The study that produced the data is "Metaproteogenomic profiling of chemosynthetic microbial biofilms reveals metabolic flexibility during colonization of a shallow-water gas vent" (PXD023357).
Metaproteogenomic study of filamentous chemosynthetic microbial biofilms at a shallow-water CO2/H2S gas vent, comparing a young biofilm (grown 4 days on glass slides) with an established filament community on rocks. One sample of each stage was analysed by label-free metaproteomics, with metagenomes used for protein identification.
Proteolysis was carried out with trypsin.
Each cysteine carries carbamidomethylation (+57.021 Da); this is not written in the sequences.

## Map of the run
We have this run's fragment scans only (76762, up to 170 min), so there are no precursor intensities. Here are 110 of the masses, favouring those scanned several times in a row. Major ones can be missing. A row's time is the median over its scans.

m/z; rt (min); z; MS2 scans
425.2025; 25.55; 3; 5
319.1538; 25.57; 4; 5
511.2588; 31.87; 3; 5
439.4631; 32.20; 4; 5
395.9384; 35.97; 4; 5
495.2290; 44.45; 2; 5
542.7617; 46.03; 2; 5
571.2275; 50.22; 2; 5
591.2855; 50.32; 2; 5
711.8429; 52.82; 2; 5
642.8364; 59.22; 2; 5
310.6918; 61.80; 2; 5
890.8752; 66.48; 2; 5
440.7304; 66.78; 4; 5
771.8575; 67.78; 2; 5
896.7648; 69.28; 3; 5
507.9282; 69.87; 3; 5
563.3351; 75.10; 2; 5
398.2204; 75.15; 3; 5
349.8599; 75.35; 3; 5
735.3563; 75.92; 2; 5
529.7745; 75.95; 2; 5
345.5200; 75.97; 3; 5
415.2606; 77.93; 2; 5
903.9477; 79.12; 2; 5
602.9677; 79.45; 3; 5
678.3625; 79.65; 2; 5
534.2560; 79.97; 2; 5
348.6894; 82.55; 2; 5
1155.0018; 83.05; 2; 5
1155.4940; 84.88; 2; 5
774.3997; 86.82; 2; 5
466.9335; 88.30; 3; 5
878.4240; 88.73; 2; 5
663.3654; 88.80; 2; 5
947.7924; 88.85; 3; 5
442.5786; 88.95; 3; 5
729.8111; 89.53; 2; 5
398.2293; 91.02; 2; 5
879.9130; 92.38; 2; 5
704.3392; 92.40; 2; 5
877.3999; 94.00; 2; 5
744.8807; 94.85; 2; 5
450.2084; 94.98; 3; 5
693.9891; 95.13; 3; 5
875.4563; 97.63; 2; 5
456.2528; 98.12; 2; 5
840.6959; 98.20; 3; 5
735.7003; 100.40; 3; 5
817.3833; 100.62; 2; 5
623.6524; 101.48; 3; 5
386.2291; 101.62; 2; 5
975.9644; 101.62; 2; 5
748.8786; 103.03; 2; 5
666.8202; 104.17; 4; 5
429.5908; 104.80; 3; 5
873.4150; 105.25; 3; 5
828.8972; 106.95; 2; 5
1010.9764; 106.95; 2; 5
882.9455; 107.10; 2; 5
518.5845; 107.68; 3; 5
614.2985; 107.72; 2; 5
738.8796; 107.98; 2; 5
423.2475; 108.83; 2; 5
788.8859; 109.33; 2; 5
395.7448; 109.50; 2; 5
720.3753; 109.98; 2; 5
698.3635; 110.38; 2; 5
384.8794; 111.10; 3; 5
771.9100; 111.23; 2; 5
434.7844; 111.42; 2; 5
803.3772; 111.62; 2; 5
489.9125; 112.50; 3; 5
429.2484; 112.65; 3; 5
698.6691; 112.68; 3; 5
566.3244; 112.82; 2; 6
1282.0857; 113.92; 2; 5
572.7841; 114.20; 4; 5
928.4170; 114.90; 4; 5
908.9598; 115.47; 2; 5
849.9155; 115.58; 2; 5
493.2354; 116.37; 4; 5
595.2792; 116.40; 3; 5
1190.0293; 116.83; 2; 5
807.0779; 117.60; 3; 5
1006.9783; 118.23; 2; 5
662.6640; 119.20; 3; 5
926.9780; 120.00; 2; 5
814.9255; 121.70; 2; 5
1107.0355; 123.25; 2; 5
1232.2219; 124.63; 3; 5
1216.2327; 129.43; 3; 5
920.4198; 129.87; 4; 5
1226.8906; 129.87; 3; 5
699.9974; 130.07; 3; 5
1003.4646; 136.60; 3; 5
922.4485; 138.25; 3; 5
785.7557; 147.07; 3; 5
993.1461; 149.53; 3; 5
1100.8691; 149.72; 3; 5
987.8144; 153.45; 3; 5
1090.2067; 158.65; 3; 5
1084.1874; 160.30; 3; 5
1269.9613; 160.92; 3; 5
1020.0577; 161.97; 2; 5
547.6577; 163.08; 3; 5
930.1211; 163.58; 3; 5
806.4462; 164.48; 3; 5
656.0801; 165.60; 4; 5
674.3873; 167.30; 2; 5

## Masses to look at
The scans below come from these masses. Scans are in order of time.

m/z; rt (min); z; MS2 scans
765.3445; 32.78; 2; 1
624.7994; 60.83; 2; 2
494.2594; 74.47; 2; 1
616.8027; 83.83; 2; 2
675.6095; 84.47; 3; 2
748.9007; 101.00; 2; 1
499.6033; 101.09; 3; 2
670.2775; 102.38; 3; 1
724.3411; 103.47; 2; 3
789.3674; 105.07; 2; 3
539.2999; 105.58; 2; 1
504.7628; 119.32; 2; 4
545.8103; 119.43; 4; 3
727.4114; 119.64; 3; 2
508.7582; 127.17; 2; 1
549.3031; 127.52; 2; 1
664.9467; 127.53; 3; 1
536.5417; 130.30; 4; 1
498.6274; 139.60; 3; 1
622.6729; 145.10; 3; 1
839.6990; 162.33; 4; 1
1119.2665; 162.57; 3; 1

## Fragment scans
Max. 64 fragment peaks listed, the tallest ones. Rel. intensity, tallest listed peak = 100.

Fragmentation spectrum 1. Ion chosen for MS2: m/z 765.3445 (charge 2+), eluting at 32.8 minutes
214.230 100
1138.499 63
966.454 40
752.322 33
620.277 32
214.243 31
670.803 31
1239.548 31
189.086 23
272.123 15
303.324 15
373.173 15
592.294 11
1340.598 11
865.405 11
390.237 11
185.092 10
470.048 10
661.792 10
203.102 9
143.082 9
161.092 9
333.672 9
Fragment assignments:
m/z 390.237: y3
m/z 592.294: y5
m/z 752.322: y6
m/z 865.405: y7
m/z 966.454: y8
m/z 1138.499: y10
m/z 1239.548: y11
m/z 620.277: y11++
m/z 1340.598: y12
m/z 670.803: y12++
m/z 189.086: b2
m/z 661.792: y12-H2O++
m/z 272.123: b3-H2O
m/z 373.173: b4-H2O
m/z 161.092: a2
m/z 185.092: int TT-H2O
m/z 203.102: int TT
First choice: STTTGDTLCSDKDK as its M+1 isotope, probability 99%

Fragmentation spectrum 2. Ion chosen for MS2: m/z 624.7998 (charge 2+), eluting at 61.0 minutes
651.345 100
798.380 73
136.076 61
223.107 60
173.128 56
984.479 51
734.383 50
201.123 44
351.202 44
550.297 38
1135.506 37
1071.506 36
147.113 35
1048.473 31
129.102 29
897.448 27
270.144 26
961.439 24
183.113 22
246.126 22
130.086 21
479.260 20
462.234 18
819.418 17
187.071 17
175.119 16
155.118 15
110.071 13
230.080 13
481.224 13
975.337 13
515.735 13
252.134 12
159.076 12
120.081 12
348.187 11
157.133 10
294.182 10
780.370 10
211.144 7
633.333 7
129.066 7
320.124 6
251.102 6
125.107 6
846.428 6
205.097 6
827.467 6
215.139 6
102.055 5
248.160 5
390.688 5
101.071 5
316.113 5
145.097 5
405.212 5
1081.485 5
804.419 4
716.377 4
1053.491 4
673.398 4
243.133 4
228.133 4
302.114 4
Fragment assignments:
m/z 147.113: y1
m/z 294.182: y2
m/z 351.202: y3
m/z 479.260: y4
m/z 550.297: y5
m/z 651.345: y6
m/z 798.380: y7
m/z 961.439: y8
m/z 481.224: y8++
m/z 1048.473: y9
m/z 1135.506: y10
m/z 201.123: b2
m/z 129.102: y1-H2O
m/z 130.086: y1-NH3
m/z 462.234: y4-NH3
m/z 633.333: y6-H2O
m/z 734.383: y7-CH4SO
m/z 780.370: y7-H2O
m/z 390.688: y7-H2O++
m/z 897.448: y8-CH4SO
m/z 984.479: y9-CH4SO
m/z 515.735: y9-H2O++
m/z 1071.506: y10-CH4SO
m/z 183.113: b2-H2O
m/z 270.144: b3-H2O
m/z 173.128: a2
m/z 205.097: int GF
m/z 223.107: int SY-CO
m/z 251.102: int SY
m/z 101.071: imm Q
m/z 120.081: imm F
m/z 136.076: imm Y
First choice: LSSYM(ox)TAQGFK, probability 99%

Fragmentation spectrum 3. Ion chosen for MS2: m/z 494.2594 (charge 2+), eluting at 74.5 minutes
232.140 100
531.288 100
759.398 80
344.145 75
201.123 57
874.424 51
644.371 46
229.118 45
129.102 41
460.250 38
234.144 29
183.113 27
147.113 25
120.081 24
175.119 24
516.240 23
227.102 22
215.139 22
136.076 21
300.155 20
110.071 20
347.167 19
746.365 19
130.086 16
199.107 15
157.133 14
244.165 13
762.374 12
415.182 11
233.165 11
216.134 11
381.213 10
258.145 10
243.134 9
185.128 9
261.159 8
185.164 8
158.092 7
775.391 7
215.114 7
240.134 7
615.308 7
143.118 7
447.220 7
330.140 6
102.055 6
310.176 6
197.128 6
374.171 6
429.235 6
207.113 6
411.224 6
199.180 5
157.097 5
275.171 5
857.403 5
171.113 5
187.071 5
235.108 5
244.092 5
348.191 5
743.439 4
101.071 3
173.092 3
Fragment assignments:
m/z 175.119: y1
m/z 232.140: y2
m/z 347.167: y3
m/z 460.250: y4
m/z 531.288: y5
m/z 644.371: y6
m/z 759.398: y7
m/z 874.424: y8
m/z 229.118: b2
m/z 344.145: b3
m/z 158.092: y1-NH3
m/z 215.114: y2-NH3
m/z 330.140: y3-NH3
m/z 857.403: y8-NH3
m/z 201.123: a2
m/z 157.133: int LA-CO
m/z 185.128: int LA
m/z 300.155: int DLA
m/z 415.182: int DDLA
First choice: LDDLALDGR, probability 99%

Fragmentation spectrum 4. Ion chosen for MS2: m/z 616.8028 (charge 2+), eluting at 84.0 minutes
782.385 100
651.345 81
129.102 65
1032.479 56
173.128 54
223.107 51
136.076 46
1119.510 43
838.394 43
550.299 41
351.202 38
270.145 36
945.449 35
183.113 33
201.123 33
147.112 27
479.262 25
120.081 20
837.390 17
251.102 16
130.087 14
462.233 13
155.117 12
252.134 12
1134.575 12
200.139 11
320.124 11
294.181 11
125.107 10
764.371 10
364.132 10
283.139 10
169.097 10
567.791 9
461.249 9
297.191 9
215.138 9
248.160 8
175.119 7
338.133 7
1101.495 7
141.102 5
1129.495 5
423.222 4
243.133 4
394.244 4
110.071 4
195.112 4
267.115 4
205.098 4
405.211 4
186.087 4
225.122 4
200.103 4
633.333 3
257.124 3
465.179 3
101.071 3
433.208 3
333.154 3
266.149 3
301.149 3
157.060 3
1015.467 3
Against scan 2, the neutral mass is about 15.99 Da lighter. Shared peaks include that scan's b2, y1, y2, y3, y4, y5 and y6. Shifted by that mass: that scan's y7 to 782.385, y8 to 945.449, y9 to 1032.479, y10 to 1119.510.
Fragment assignments:
m/z 147.112: y1
m/z 294.181: y2
m/z 351.202: y3
m/z 479.262: y4
m/z 550.299: y5
m/z 651.345: y6
m/z 782.385: y7
m/z 945.449: y8
m/z 1032.479: y9
m/z 1119.510: y10
m/z 201.123: b2
m/z 129.102: y1-H2O
m/z 130.087: y1-NH3
m/z 461.249: y4-H2O
m/z 462.233: y4-NH3
m/z 633.333: y6-H2O
m/z 764.371: y7-H2O
m/z 1101.495: y10-H2O
m/z 183.113: b2-H2O
m/z 270.145: b3-H2O
m/z 433.208: b4-H2O
m/z 173.128: a2
m/z 186.087: int QG
m/z 200.103: int AQ
m/z 205.098: int GF
m/z 223.107: int SY-CO
m/z 251.102: int SY
m/z 257.124: int AQG
m/z 283.139: int TAQ-H2O
m/z 301.149: int TAQ
m/z 320.124: int SSY-H2O
m/z 333.154: int QGF
m/z 338.133: int SSY
m/z 101.071: imm Q
m/z 120.081: imm F
m/z 136.076: imm Y
First choice: LSSYMTAQGFK, probability 99%

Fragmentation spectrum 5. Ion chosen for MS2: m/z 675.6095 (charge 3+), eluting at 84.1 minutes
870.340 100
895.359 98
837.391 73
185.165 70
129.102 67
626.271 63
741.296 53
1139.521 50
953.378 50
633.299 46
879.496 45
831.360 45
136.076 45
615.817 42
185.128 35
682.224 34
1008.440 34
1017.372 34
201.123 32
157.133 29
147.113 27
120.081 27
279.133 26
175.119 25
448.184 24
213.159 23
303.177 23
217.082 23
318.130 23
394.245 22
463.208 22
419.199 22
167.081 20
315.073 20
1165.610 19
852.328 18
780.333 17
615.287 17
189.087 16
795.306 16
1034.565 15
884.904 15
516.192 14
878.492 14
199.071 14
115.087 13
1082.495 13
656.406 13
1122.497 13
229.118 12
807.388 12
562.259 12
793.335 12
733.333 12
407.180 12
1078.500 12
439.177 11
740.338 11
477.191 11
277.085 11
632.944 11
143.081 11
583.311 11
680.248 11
Fragment assignments:
m/z 175.119: y1
m/z 303.177: y3
m/z 463.208: y4
m/z 626.271: y5
m/z 741.296: y6
m/z 870.340: y7
m/z 1017.372: y8
m/z 562.259: b4
m/z 633.299: b5
m/z 780.333: b6
m/z 895.359: b7
m/z 448.184: b7++
m/z 1008.440: b8
m/z 852.328: y7-H2O
m/z 953.378: y8-CH4SO
m/z 615.287: b5-H2O
m/z 831.360: b7-CH4SO
m/z 439.177: b7-H2O++
m/z 120.081: imm F
m/z 136.076: imm Y
First choice: EREFAM(ox)DLM(ox)EDYCGAR, probability 99%

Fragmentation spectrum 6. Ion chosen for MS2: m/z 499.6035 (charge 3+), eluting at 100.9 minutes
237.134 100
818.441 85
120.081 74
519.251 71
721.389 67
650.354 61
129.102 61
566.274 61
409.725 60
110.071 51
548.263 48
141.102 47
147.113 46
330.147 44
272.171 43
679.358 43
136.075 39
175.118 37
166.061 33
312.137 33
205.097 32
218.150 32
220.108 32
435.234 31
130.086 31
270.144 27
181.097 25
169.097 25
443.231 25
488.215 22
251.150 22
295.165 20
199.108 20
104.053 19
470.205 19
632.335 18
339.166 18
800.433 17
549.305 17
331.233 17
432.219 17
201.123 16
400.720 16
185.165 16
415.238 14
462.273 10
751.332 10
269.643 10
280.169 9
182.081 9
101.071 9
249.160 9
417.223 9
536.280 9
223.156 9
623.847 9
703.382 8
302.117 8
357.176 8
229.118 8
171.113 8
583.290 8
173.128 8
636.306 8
Fragment assignments:
m/z 147.113: y1
m/z 218.150: y2
m/z 331.233: y3
m/z 462.273: y4
m/z 549.305: y5
m/z 650.354: y6
m/z 721.389: y7
m/z 818.441: y8
m/z 409.725: y8++
m/z 237.134: b2
m/z 435.234: b4
m/z 566.274: b5
m/z 679.358: b6
m/z 129.102: y1-H2O
m/z 130.086: y1-NH3
m/z 201.123: y2-NH3
m/z 703.382: y7-H2O
m/z 800.433: y8-H2O
m/z 400.720: y8-H2O++
m/z 417.223: b4-H2O
m/z 548.263: b5-H2O
m/z 141.102: int PA-CO
m/z 169.097: int PA
m/z 171.113: int PT-CO
m/z 181.097: int PT-H2O
m/z 199.108: int PT
m/z 270.144: int PAT
m/z 312.137: int PTM-H2O
m/z 330.147: int PTM
m/z 357.176: int PATS
m/z 443.231: int PTMI
m/z 488.215: int PATSM
m/z 104.053: imm M
m/z 110.071: imm H
First choice: VHPTMIPATSMIAK, probability 99%

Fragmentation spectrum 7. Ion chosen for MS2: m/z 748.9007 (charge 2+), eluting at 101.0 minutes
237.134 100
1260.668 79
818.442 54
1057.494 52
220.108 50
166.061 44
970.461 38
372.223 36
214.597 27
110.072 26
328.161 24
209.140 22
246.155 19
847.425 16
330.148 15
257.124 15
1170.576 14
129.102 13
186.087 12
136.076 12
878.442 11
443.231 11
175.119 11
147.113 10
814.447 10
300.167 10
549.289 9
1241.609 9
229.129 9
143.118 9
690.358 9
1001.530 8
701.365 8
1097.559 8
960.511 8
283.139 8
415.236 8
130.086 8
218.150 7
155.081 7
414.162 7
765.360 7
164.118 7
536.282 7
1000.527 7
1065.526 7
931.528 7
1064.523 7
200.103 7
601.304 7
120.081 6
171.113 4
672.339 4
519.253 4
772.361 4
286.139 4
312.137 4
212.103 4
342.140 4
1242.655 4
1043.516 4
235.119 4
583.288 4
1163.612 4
The same neutral mass as scan 6, at another charge and at about the same time. Shared peaks include scan 6's b2, y1, y2 and y8.
Fragment assignments:
m/z 147.113: y1
m/z 218.150: y2
m/z 818.442: y8
m/z 931.528: y9
m/z 1163.612: y11
m/z 1260.668: y12
m/z 237.134: b2
m/z 129.102: y1-H2O
m/z 130.086: y1-NH3
m/z 1242.655: y12-H2O
m/z 690.358: y13-H2O++
m/z 209.140: a2
m/z 312.137: int PTM-H2O
m/z 330.148: int PTM
m/z 443.231: int PTMI
m/z 601.304: int PATSMI
m/z 110.072: imm H
First choice: VHPTMIPATSMIAK, probability 90%

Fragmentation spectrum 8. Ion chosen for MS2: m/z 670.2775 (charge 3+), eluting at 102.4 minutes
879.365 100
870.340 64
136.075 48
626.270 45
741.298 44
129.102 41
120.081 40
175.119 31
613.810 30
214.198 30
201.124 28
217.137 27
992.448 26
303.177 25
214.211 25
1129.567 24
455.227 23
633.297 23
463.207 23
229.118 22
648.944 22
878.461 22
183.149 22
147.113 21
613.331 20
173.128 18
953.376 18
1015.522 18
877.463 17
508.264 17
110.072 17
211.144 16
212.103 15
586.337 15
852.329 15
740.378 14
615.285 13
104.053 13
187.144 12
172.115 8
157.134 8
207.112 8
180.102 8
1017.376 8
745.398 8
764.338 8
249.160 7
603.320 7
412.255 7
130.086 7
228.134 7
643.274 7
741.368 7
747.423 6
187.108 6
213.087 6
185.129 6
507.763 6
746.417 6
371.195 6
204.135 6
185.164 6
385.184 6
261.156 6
Relative to scan 5, this peptide measures about 16.00 Da lighter. Shared peaks include that scan's b5, y1, y3, y4, y5, y6, y7 and y8. Moved by the same mass: scan 5's b6 to 764.338, b7 to 879.365, b8 to 992.448.
Fragment assignments:
m/z 175.119: y1
m/z 303.177: y3
m/z 463.207: y4
m/z 626.270: y5
m/z 741.298: y6
m/z 870.340: y7
m/z 1017.376: y8
m/z 633.297: b5
m/z 764.338: b6
m/z 879.365: b7
m/z 992.448: b8
m/z 852.329: y7-H2O
m/z 953.376: y8-CH4SO
m/z 615.285: b5-H2O
m/z 648.944: precursor-CH4SO+++
m/z 201.124: int DL-CO
m/z 229.118: int DL
m/z 104.053: imm M
m/z 120.081: imm F
m/z 136.075: imm Y
First choice: EREFAMDLM(ox)EDYCGAR, probability 99%

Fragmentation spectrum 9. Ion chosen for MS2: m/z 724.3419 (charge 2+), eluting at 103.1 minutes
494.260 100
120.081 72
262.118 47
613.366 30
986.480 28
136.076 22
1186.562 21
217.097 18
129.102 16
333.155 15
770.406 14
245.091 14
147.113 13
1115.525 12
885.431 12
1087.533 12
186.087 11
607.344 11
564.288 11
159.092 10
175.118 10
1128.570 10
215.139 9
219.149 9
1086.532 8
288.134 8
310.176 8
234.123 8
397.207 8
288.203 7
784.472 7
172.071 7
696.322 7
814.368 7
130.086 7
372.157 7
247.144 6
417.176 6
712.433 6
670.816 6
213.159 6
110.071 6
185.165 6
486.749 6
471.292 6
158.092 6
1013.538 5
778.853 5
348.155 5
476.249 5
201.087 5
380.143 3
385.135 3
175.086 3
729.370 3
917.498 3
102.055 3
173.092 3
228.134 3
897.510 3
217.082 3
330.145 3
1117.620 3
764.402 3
Fragment assignments:
m/z 147.113: y1
m/z 310.176: y2
m/z 397.207: y3
m/z 494.260: y4
m/z 607.344: y5
m/z 770.406: y6
m/z 885.431: y7
m/z 986.480: y8
m/z 1115.525: y9
m/z 1186.562: y10
m/z 262.118: b2
m/z 333.155: b3
m/z 129.102: y1-H2O
m/z 130.086: y1-NH3
m/z 476.249: y4-H2O
m/z 245.091: b2-NH3
m/z 234.123: a2
m/z 158.092: int NA-CO
m/z 173.092: int AE-CO
m/z 186.087: int NA
m/z 201.087: int AE
m/z 217.082: int TD
m/z 330.145: int PSY-H2O
m/z 348.155: int PSY
m/z 380.143: int TDY
m/z 102.055: imm E
m/z 120.081: imm F
m/z 136.076: imm Y
First choice: FNAETDYLPSYK, probability 99%

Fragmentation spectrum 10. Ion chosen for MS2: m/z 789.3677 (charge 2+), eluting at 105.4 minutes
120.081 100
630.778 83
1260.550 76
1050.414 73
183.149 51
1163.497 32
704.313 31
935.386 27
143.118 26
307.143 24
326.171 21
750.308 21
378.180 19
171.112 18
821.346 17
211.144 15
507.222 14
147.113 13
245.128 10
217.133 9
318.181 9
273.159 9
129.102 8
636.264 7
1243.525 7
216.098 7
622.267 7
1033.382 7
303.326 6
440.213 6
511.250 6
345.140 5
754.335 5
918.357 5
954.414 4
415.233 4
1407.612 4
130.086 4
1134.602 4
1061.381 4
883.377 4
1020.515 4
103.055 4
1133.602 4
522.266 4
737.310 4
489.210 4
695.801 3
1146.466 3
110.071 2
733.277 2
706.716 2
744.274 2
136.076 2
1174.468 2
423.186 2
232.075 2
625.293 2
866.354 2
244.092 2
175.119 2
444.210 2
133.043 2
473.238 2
Fragment assignments:
m/z 147.113: y1
m/z 307.143: y2
m/z 378.180: y3
m/z 507.222: y4
m/z 636.264: y5
m/z 750.308: y6
m/z 821.346: y7
m/z 935.386: y8
m/z 1050.414: y9
m/z 1163.497: y10
m/z 1260.550: y11
m/z 630.778: y11++
m/z 1407.612: y12
m/z 704.313: y12++
m/z 171.112: b2
m/z 318.181: b3
m/z 415.233: b4
m/z 129.102: y1-H2O
m/z 130.086: y1-NH3
m/z 489.210: y4-H2O
m/z 733.277: y6-NH3
m/z 918.357: y8-NH3
m/z 1033.382: y9-NH3
m/z 1146.466: y10-NH3
m/z 1243.525: y11-NH3
m/z 622.267: y11-NH3++
m/z 695.801: y12-NH3++
m/z 143.118: a2
m/z 183.149: int PI-CO
m/z 211.144: int PI
m/z 216.098: int NE-CO
m/z 217.133: int FP-CO
m/z 232.075: int AC
m/z 244.092: int NE
m/z 245.128: int FP
m/z 326.171: int PID
m/z 440.213: int PIDN
m/z 473.238: int FPID
m/z 511.250: int PIDNA
m/z 625.293: int PIDNAN
m/z 120.081: imm F
m/z 133.043: imm C(cam)
First choice: GIFPIDNANEEACK, probability 99%

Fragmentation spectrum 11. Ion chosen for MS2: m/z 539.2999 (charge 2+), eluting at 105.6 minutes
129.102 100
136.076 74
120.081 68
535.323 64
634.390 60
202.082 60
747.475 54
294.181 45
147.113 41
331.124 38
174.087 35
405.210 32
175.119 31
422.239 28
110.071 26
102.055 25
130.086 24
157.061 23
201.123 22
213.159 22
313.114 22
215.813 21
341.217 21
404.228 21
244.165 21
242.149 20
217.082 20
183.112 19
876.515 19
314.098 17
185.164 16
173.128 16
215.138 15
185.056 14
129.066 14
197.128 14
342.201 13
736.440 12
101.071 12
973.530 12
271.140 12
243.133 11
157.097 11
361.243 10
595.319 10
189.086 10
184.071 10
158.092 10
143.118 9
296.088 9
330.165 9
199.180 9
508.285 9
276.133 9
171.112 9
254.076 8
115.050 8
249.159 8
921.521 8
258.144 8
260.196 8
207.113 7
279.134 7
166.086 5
Fragment assignments:
m/z 147.113: y1
m/z 294.181: y2
m/z 422.239: y3
m/z 535.323: y4
m/z 634.390: y5
m/z 747.475: y6
m/z 876.515: y7
m/z 202.082: b2
m/z 331.124: b3
m/z 129.102: y1-H2O
m/z 130.086: y1-NH3
m/z 404.228: y3-H2O
m/z 405.210: y3-NH3
m/z 184.071: b2-H2O
m/z 185.056: b2-NH3
m/z 313.114: b3-H2O
m/z 314.098: b3-NH3
m/z 174.087: a2
m/z 185.164: int IV-CO
m/z 189.086: int SE-CO
m/z 213.159: int IV
m/z 215.138: int EI-CO
m/z 217.082: int SE
m/z 242.149: int IQ
m/z 243.133: int EI
m/z 276.133: int QF
m/z 330.165: int SEI
m/z 341.217: int VIQ
m/z 342.201: int EIV
m/z 101.071: imm Q
m/z 102.055: imm E
m/z 120.081: imm F
First choice: NSEIVIQFK, probability 99%

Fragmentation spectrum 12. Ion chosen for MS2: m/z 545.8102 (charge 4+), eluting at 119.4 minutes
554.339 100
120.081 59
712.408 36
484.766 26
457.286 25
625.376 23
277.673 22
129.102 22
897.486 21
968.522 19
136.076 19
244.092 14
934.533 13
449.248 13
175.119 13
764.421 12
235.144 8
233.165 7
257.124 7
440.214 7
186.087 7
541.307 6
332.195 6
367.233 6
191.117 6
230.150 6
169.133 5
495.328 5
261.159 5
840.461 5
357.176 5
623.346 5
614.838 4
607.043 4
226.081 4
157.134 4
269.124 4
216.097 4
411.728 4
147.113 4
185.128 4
Fragment assignments:
m/z 175.119: y1
m/z 457.286: y4
m/z 554.339: y5
m/z 277.673: y5++
m/z 625.376: y6
m/z 712.408: y7
m/z 840.461: y8
m/z 897.486: y9
m/z 449.248: y9++
m/z 968.522: y10
m/z 484.766: y10++
m/z 541.307: y11++
m/z 614.838: y12++
m/z 244.092: b2
m/z 357.176: b3
m/z 411.728: y8-H2O++
m/z 226.081: b2-H2O
m/z 440.214: b4-H2O
m/z 764.421: b7-H2O
m/z 934.533: b9-H2O
m/z 216.097: a2
m/z 157.134: int IA-CO
m/z 185.128: int IA
m/z 186.087: int GQ
m/z 230.150: int TK
m/z 233.165: int FI-CO
m/z 257.124: int AGQ
m/z 261.159: int FI
m/z 332.195: int AFI
m/z 367.233: int PVVA
m/z 120.081: imm F
First choice: ENITKPVVAFIAGQSAPPGKR, probability 99%

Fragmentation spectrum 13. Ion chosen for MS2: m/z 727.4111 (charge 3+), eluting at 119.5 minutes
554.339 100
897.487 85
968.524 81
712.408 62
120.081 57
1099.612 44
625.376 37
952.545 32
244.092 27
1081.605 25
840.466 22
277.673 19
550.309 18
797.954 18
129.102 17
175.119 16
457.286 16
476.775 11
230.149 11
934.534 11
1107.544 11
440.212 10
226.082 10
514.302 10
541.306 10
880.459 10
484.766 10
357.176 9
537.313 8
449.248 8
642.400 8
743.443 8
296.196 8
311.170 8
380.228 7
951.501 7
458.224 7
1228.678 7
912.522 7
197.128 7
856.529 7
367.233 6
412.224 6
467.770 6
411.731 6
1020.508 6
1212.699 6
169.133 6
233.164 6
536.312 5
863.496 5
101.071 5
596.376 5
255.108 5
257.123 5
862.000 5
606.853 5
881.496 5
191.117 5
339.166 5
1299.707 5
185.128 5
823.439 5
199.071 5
The same neutral mass as scan 12, at another charge and at about the same time. Shared peaks include that scan's y6, y7, y8, y9, y9++, y10, y10++ and y11++.
Fragment assignments:
m/z 175.119: y1
m/z 457.286: y4
m/z 554.339: y5
m/z 277.673: y5++
m/z 625.376: y6
m/z 712.408: y7
m/z 840.466: y8
m/z 897.487: y9
m/z 449.248: y9++
m/z 968.524: y10
m/z 484.766: y10++
m/z 1081.605: y11
m/z 541.306: y11++
m/z 1228.678: y12
m/z 1299.707: y13
m/z 797.954: y16++
m/z 862.000: y17++
m/z 912.522: y18++
m/z 244.092: b2
m/z 357.176: b3
m/z 458.224: b4
m/z 952.545: b9
m/z 476.775: b9++
m/z 1099.612: b10
m/z 550.309: b10++
m/z 1212.699: b11
m/z 606.853: b11++
m/z 537.313: y5-NH3
m/z 823.439: y8-NH3
m/z 411.731: y8-H2O++
m/z 412.224: y8-NH3++
m/z 880.459: y9-NH3
m/z 951.501: y10-NH3
m/z 226.082: b2-H2O
m/z 339.166: b3-H2O
m/z 440.212: b4-H2O
m/z 863.496: b8-H2O
m/z 934.534: b9-H2O
m/z 467.770: b9-H2O++
m/z 169.133: int PV-CO
m/z 185.128: int IA
m/z 197.128: int PV
m/z 230.149: int TK
m/z 257.123: int AGQ
m/z 296.196: int PVV
m/z 367.233: int PVVA
m/z 380.228: int PPGK
m/z 514.302: int PVVAF
m/z 101.071: imm Q
m/z 120.081: imm F
First choice: ENITKPVVAFIAGQSAPPGKR, probability 99%

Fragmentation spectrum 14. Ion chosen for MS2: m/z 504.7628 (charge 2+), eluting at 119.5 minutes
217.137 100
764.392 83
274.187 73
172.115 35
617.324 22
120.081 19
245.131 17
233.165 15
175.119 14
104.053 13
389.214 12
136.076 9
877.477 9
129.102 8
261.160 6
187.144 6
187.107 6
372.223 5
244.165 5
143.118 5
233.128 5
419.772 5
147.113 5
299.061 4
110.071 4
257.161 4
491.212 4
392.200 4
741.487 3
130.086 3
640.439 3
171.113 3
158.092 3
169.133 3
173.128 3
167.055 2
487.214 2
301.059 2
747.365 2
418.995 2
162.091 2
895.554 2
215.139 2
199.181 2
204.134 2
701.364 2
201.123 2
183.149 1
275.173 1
Fragment assignments:
m/z 175.119: y1
m/z 274.187: y2
m/z 389.214: y3
m/z 617.324: y5
m/z 764.392: y6
m/z 877.477: y7
m/z 245.131: b2
m/z 392.200: b3
m/z 158.092: y1-NH3
m/z 257.161: y2-NH3
m/z 487.214: y4-NH3
m/z 747.365: y6-NH3
m/z 217.137: a2
m/z 233.165: int IF-CO
m/z 261.160: int IF
m/z 491.212: int FIDD
m/z 104.053: imm M
m/z 120.081: imm F
First choice: MIFIDDVR, probability 99%

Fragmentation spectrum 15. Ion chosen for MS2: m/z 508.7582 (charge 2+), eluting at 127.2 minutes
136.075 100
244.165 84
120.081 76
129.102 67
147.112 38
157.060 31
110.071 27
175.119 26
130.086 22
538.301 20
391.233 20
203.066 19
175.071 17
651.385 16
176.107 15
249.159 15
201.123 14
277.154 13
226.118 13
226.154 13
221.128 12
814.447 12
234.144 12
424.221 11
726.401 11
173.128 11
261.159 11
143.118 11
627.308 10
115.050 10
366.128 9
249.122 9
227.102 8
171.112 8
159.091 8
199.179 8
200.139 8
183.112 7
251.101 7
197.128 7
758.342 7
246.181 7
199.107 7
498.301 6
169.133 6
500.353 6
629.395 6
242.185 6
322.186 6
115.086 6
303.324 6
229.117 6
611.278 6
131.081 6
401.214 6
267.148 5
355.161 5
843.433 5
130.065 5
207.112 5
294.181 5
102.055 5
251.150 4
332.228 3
Fragment assignments:
m/z 147.112: y1
m/z 244.165: y2
m/z 391.233: y3
m/z 538.301: y4
m/z 651.385: y5
m/z 814.447: y6
m/z 203.066: b2
m/z 366.128: b3
m/z 129.102: y1-H2O
m/z 130.086: y1-NH3
m/z 226.154: y2-H2O
m/z 175.071: a2
m/z 249.159: int YL-CO
m/z 261.159: int LF
m/z 277.154: int YL
m/z 424.221: int YLF
m/z 120.081: imm F
m/z 136.075: imm Y
First choice: SDYLFFPK, probability 99%

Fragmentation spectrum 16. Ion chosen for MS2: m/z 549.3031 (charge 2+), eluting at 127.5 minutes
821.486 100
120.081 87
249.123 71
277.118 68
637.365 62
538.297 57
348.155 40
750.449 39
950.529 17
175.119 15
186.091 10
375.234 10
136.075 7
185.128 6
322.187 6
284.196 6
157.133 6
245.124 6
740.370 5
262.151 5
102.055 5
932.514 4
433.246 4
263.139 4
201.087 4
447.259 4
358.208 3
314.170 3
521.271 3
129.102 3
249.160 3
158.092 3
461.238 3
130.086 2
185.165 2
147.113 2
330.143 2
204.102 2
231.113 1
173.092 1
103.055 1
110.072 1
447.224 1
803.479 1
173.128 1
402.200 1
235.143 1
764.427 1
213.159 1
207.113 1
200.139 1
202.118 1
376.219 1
Fragment assignments:
m/z 175.119: y1
m/z 262.151: y2
m/z 375.234: y3
m/z 538.297: y4
m/z 637.365: y5
m/z 750.449: y6
m/z 821.486: y7
m/z 950.529: y8
m/z 277.118: b2
m/z 348.155: b3
m/z 461.238: b4
m/z 158.092: y1-NH3
m/z 245.124: y2-NH3
m/z 358.208: y3-NH3
m/z 521.271: y4-NH3
m/z 803.479: y7-H2O
m/z 932.514: y8-H2O
m/z 330.143: b3-H2O
m/z 249.123: a2
m/z 433.246: a4
m/z 157.133: int AL-CO
m/z 173.092: int EA-CO
m/z 185.128: int AL
m/z 185.165: int LV-CO
m/z 201.087: int EA
m/z 213.159: int LV
m/z 235.143: int VY-CO
m/z 263.139: int VY
m/z 284.196: int ALV
m/z 314.170: int EAL
m/z 376.219: int LVY
m/z 447.259: int ALVY
m/z 102.055: imm E
m/z 120.081: imm F
m/z 136.075: imm Y
First choice: FEALVYLSR, probability 99%

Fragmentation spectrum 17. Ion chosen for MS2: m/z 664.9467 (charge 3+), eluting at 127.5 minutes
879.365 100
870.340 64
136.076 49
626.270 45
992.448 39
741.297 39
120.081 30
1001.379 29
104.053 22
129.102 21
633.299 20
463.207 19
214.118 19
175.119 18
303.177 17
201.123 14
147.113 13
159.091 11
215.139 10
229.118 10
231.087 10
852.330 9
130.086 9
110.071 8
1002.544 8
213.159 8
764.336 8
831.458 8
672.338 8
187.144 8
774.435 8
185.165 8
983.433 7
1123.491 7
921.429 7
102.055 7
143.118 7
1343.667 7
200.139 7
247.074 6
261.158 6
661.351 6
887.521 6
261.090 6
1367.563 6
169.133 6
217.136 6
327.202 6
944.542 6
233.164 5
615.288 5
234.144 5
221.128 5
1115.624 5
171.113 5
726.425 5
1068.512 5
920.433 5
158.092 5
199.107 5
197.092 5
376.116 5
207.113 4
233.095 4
Compared with scan 8, the neutral mass is about 15.99 Da lighter. Recurring here: scan 8's b7, b8, y1, y3, y4, y5, y6 and y7. Shifted by that mass: that scan's y8 to 1001.379.
Fragment assignments:
m/z 175.119: y1
m/z 303.177: y3
m/z 463.207: y4
m/z 626.270: y5
m/z 741.297: y6
m/z 870.340: y7
m/z 1001.379: y8
m/z 633.299: b5
m/z 764.336: b6
m/z 879.365: b7
m/z 992.448: b8
m/z 1123.491: b9
m/z 1367.563: b11
m/z 158.092: y1-NH3
m/z 852.330: y7-H2O
m/z 615.288: b5-H2O
m/z 102.055: a1
m/z 201.123: int DL-CO
m/z 229.118: int DL
m/z 233.095: int ME-CO
m/z 247.074: int MD
m/z 261.090: int ME
m/z 376.116: int MED
m/z 104.053: imm M
m/z 120.081: imm F
m/z 136.076: imm Y
First choice: EREFAMDLMEDYCGAR, probability 99%

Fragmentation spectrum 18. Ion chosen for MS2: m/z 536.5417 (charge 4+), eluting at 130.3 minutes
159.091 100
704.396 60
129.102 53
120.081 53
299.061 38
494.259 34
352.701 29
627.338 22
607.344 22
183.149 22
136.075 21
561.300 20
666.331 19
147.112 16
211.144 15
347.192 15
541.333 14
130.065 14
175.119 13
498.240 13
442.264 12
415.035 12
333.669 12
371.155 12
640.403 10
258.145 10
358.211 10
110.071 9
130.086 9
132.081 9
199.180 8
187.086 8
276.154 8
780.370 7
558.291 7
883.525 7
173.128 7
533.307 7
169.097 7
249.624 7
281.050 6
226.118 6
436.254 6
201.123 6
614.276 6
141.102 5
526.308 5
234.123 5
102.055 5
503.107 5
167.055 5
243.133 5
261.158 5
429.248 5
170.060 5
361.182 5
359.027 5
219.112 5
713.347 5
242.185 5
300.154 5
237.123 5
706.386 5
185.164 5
Fragment assignments:
m/z 147.112: y1
m/z 276.154: y2
m/z 347.192: y3
m/z 494.259: y4
m/z 607.344: y5
m/z 704.396: y6
m/z 352.701: y6++
m/z 242.185: b2
m/z 442.264: b4
m/z 541.333: b5
m/z 640.403: b6
m/z 883.525: b8
m/z 526.308: b10++
m/z 627.338: b12++
m/z 129.102: y1-H2O
m/z 130.086: y1-NH3
m/z 258.145: y2-H2O
m/z 141.102: int PA-CO
m/z 169.097: int PA
m/z 183.149: int PL-CO
m/z 211.144: int PL
m/z 219.112: int FA
m/z 243.133: int LE
m/z 261.158: int LF
m/z 300.154: int EAV
m/z 358.211: int PLF
m/z 371.155: int DPAS
m/z 429.248: int PLFA
m/z 558.291: int PLFAE
m/z 102.055: imm E
m/z 120.081: imm F
m/z 159.091: imm W
First choice: KLEAVVKDPASDWPLFAEK, probability 99%

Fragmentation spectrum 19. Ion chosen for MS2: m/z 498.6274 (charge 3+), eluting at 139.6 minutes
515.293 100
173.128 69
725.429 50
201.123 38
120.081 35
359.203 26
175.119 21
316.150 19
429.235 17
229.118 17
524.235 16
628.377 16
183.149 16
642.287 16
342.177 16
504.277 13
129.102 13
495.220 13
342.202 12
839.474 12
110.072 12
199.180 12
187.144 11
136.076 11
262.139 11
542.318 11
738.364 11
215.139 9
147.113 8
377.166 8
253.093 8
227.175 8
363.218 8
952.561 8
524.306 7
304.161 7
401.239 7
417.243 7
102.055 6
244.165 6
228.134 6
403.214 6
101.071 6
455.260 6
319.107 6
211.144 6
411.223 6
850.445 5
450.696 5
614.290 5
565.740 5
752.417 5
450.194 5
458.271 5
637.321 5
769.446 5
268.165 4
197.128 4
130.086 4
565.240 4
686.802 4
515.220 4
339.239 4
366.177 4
Fragment assignments:
m/z 175.119: y1
m/z 359.203: y3
m/z 458.271: y4
m/z 515.293: y5
m/z 628.377: y6
m/z 725.429: y7
m/z 363.218: y7++
m/z 839.474: y8
m/z 952.561: y9
m/z 201.123: b2
m/z 316.150: b3
m/z 429.235: b4
m/z 542.318: b5
m/z 769.446: b7
m/z 342.177: y3-NH3
m/z 411.223: b4-H2O
m/z 524.306: b5-H2O
m/z 752.417: b7-NH3
m/z 173.128: a2
m/z 401.239: a4
m/z 183.149: int PL-CO
m/z 197.128: int VP
m/z 199.180: int II-CO
m/z 211.144: int PL
m/z 227.175: int II
m/z 228.134: int LN
m/z 229.118: int DI
m/z 268.165: int PLG
m/z 342.202: int DII
First choice: TVDIILNPLGVPSR, probability 99%

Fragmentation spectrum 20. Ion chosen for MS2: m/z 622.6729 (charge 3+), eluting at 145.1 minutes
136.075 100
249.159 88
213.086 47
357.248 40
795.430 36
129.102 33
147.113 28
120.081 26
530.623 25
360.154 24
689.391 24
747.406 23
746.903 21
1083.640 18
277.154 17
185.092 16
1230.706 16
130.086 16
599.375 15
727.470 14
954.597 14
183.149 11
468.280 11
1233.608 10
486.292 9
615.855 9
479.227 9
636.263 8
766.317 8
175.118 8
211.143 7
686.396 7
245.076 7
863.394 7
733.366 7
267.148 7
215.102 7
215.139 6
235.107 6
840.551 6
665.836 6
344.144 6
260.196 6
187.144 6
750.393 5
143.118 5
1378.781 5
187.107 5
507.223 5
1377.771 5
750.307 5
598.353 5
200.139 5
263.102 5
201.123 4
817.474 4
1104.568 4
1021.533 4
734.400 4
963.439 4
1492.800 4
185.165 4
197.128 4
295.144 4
Fragment assignments:
m/z 147.113: y1
m/z 260.196: y2
m/z 357.248: y3
m/z 486.292: y4
m/z 599.375: y5
m/z 727.470: y6
m/z 840.551: y7
m/z 954.597: y8
m/z 1083.640: y9
m/z 1230.706: y10
m/z 615.855: y10++
m/z 1377.771: y11
m/z 689.391: y11++
m/z 1492.800: y12
m/z 746.903: y12++
m/z 795.430: y13++
m/z 530.623: y13+++
m/z 277.154: b2
m/z 129.102: y1-H2O
m/z 130.086: y1-NH3
m/z 468.280: y4-H2O
m/z 249.159: a2
m/z 183.149: int PI-CO
m/z 185.092: int PD-CO
m/z 211.143: int PI
m/z 213.086: int PD
m/z 235.107: int DF-CO
m/z 263.102: int DF
m/z 267.148: int FF-CO
m/z 295.144: int FF
m/z 360.154: int PDF
m/z 507.223: int PDFF
m/z 636.263: int PDFFE
m/z 750.307: int PDFFEN
m/z 120.081: imm F
m/z 136.075: imm Y
m/z 747.406: y12++ M+1
m/z 1378.781: y11 M+1
First choice: IYPDFFENLKIEPIK, probability 99%

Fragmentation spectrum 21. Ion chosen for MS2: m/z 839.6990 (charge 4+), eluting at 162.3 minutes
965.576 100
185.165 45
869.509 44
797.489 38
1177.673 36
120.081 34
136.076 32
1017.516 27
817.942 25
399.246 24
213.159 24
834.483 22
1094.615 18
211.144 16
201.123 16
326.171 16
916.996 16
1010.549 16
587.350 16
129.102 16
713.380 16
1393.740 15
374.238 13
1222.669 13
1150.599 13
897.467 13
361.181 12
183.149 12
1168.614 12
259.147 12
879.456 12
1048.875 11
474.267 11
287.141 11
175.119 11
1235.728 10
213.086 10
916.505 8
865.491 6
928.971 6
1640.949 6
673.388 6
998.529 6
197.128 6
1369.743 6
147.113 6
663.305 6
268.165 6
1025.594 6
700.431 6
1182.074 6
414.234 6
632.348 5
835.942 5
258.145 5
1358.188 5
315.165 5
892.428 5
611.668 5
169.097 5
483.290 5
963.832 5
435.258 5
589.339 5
Fragment assignments:
m/z 175.119: y1
m/z 361.181: y3
m/z 474.267: y4
m/z 587.350: y5
m/z 700.431: y6
m/z 797.489: y7
m/z 399.246: y7++
m/z 965.576: y9
m/z 483.290: y9++
m/z 1094.615: y10
m/z 1222.669: y11
m/z 1369.743: y12
m/z 713.380: b7
m/z 897.467: b9
m/z 1010.549: b10
m/z 1168.614: b12
m/z 879.456: b9-H2O
m/z 1150.599: b12-H2O
m/z 632.348: b13-H2O++
m/z 928.971: b18-NH3++
m/z 169.097: int PA
m/z 183.149: int PL-CO
m/z 201.123: int SI
m/z 211.144: int PL
m/z 258.145: int GSI
m/z 120.081: imm F
First choice: KPTGSIEPSIASLFNTTELFQEPAPLLIGER, probability 90%

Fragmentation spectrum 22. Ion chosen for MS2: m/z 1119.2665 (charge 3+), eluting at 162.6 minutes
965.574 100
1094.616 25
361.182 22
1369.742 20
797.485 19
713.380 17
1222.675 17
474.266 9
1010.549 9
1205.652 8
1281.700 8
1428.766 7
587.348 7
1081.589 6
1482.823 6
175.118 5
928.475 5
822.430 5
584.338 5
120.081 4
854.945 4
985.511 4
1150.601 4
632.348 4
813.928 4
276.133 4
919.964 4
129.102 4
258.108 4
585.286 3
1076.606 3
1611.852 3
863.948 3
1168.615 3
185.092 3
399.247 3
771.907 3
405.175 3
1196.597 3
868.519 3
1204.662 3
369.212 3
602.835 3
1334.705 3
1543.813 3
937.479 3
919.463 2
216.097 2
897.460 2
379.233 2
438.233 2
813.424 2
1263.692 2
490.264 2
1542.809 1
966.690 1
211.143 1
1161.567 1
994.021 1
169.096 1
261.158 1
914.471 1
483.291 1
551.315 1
The same neutral mass as scan 21, in a different charge state and at about the same time. The peaks in common include that scan's y5, y7, y7++, y9, y9++, y10, y11 and y12.
Fragment assignments:
m/z 175.118: y1
m/z 361.182: y3
m/z 474.266: y4
m/z 587.348: y5
m/z 797.485: y7
m/z 399.247: y7++
m/z 868.519: y8
m/z 965.574: y9
m/z 483.291: y9++
m/z 1094.616: y10
m/z 1222.675: y11
m/z 1369.742: y12
m/z 1482.823: y13
m/z 584.338: b6
m/z 713.380: b7
m/z 897.460: b9
m/z 1010.549: b10
m/z 1081.589: b11
m/z 1168.615: b12
m/z 1281.700: b13
m/z 1428.766: b14
m/z 1542.809: b15
m/z 771.907: b15++
m/z 822.430: b16++
m/z 937.479: b18++
m/z 994.021: b19++
m/z 1076.606: y10-H2O
m/z 1204.662: y11-H2O
m/z 1205.652: y11-NH3
m/z 602.835: y11-H2O++
m/z 1150.601: b12-H2O
m/z 1263.692: b13-H2O
m/z 632.348: b13-H2O++
m/z 813.424: b16-H2O++
m/z 863.948: b17-H2O++
m/z 928.475: b18-H2O++
m/z 985.511: b19-NH3++
m/z 169.096: int PA
m/z 185.092: int PS
m/z 211.143: int PL
m/z 216.097: int NT
m/z 258.108: int QE
m/z 261.158: int LF
m/z 276.133: int FQ
m/z 369.212: int PSIA
m/z 379.233: int PAPL
m/z 405.175: int FQE
m/z 585.286: int PTGSIE
m/z 120.081: imm F
m/z 1543.813: b15 M+1
First choice: KPTGSIEPSIASLFNTTELFQEPAPLLIGER, probability 99%

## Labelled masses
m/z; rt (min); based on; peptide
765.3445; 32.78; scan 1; STTTGDTLCSDKDK as its M+1 isotope
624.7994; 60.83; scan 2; LSSYM(ox)TAQGFK
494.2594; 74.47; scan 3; LDDLALDGR
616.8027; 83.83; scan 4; LSSYMTAQGFK
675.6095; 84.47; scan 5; EREFAM(ox)DLM(ox)EDYCGAR
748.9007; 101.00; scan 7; VHPTMIPATSMIAK
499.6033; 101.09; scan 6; VHPTMIPATSMIAK
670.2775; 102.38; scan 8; EREFAMDLM(ox)EDYCGAR
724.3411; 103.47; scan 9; FNAETDYLPSYK
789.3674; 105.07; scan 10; GIFPIDNANEEACK
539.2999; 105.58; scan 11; NSEIVIQFK
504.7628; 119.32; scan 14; MIFIDDVR
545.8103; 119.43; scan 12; ENITKPVVAFIAGQSAPPGKR
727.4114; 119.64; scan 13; ENITKPVVAFIAGQSAPPGKR
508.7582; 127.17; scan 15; SDYLFFPK
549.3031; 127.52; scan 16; FEALVYLSR
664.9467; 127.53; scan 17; EREFAMDLMEDYCGAR
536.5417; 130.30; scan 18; KLEAVVKDPASDWPLFAEK
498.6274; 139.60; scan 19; TVDIILNPLGVPSR
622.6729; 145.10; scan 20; IYPDFFENLKIEPIK
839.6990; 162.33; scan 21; KPTGSIEPSIASLFNTTELFQEPAPLLIGER
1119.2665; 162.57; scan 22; KPTGSIEPSIASLFNTTELFQEPAPLLIGER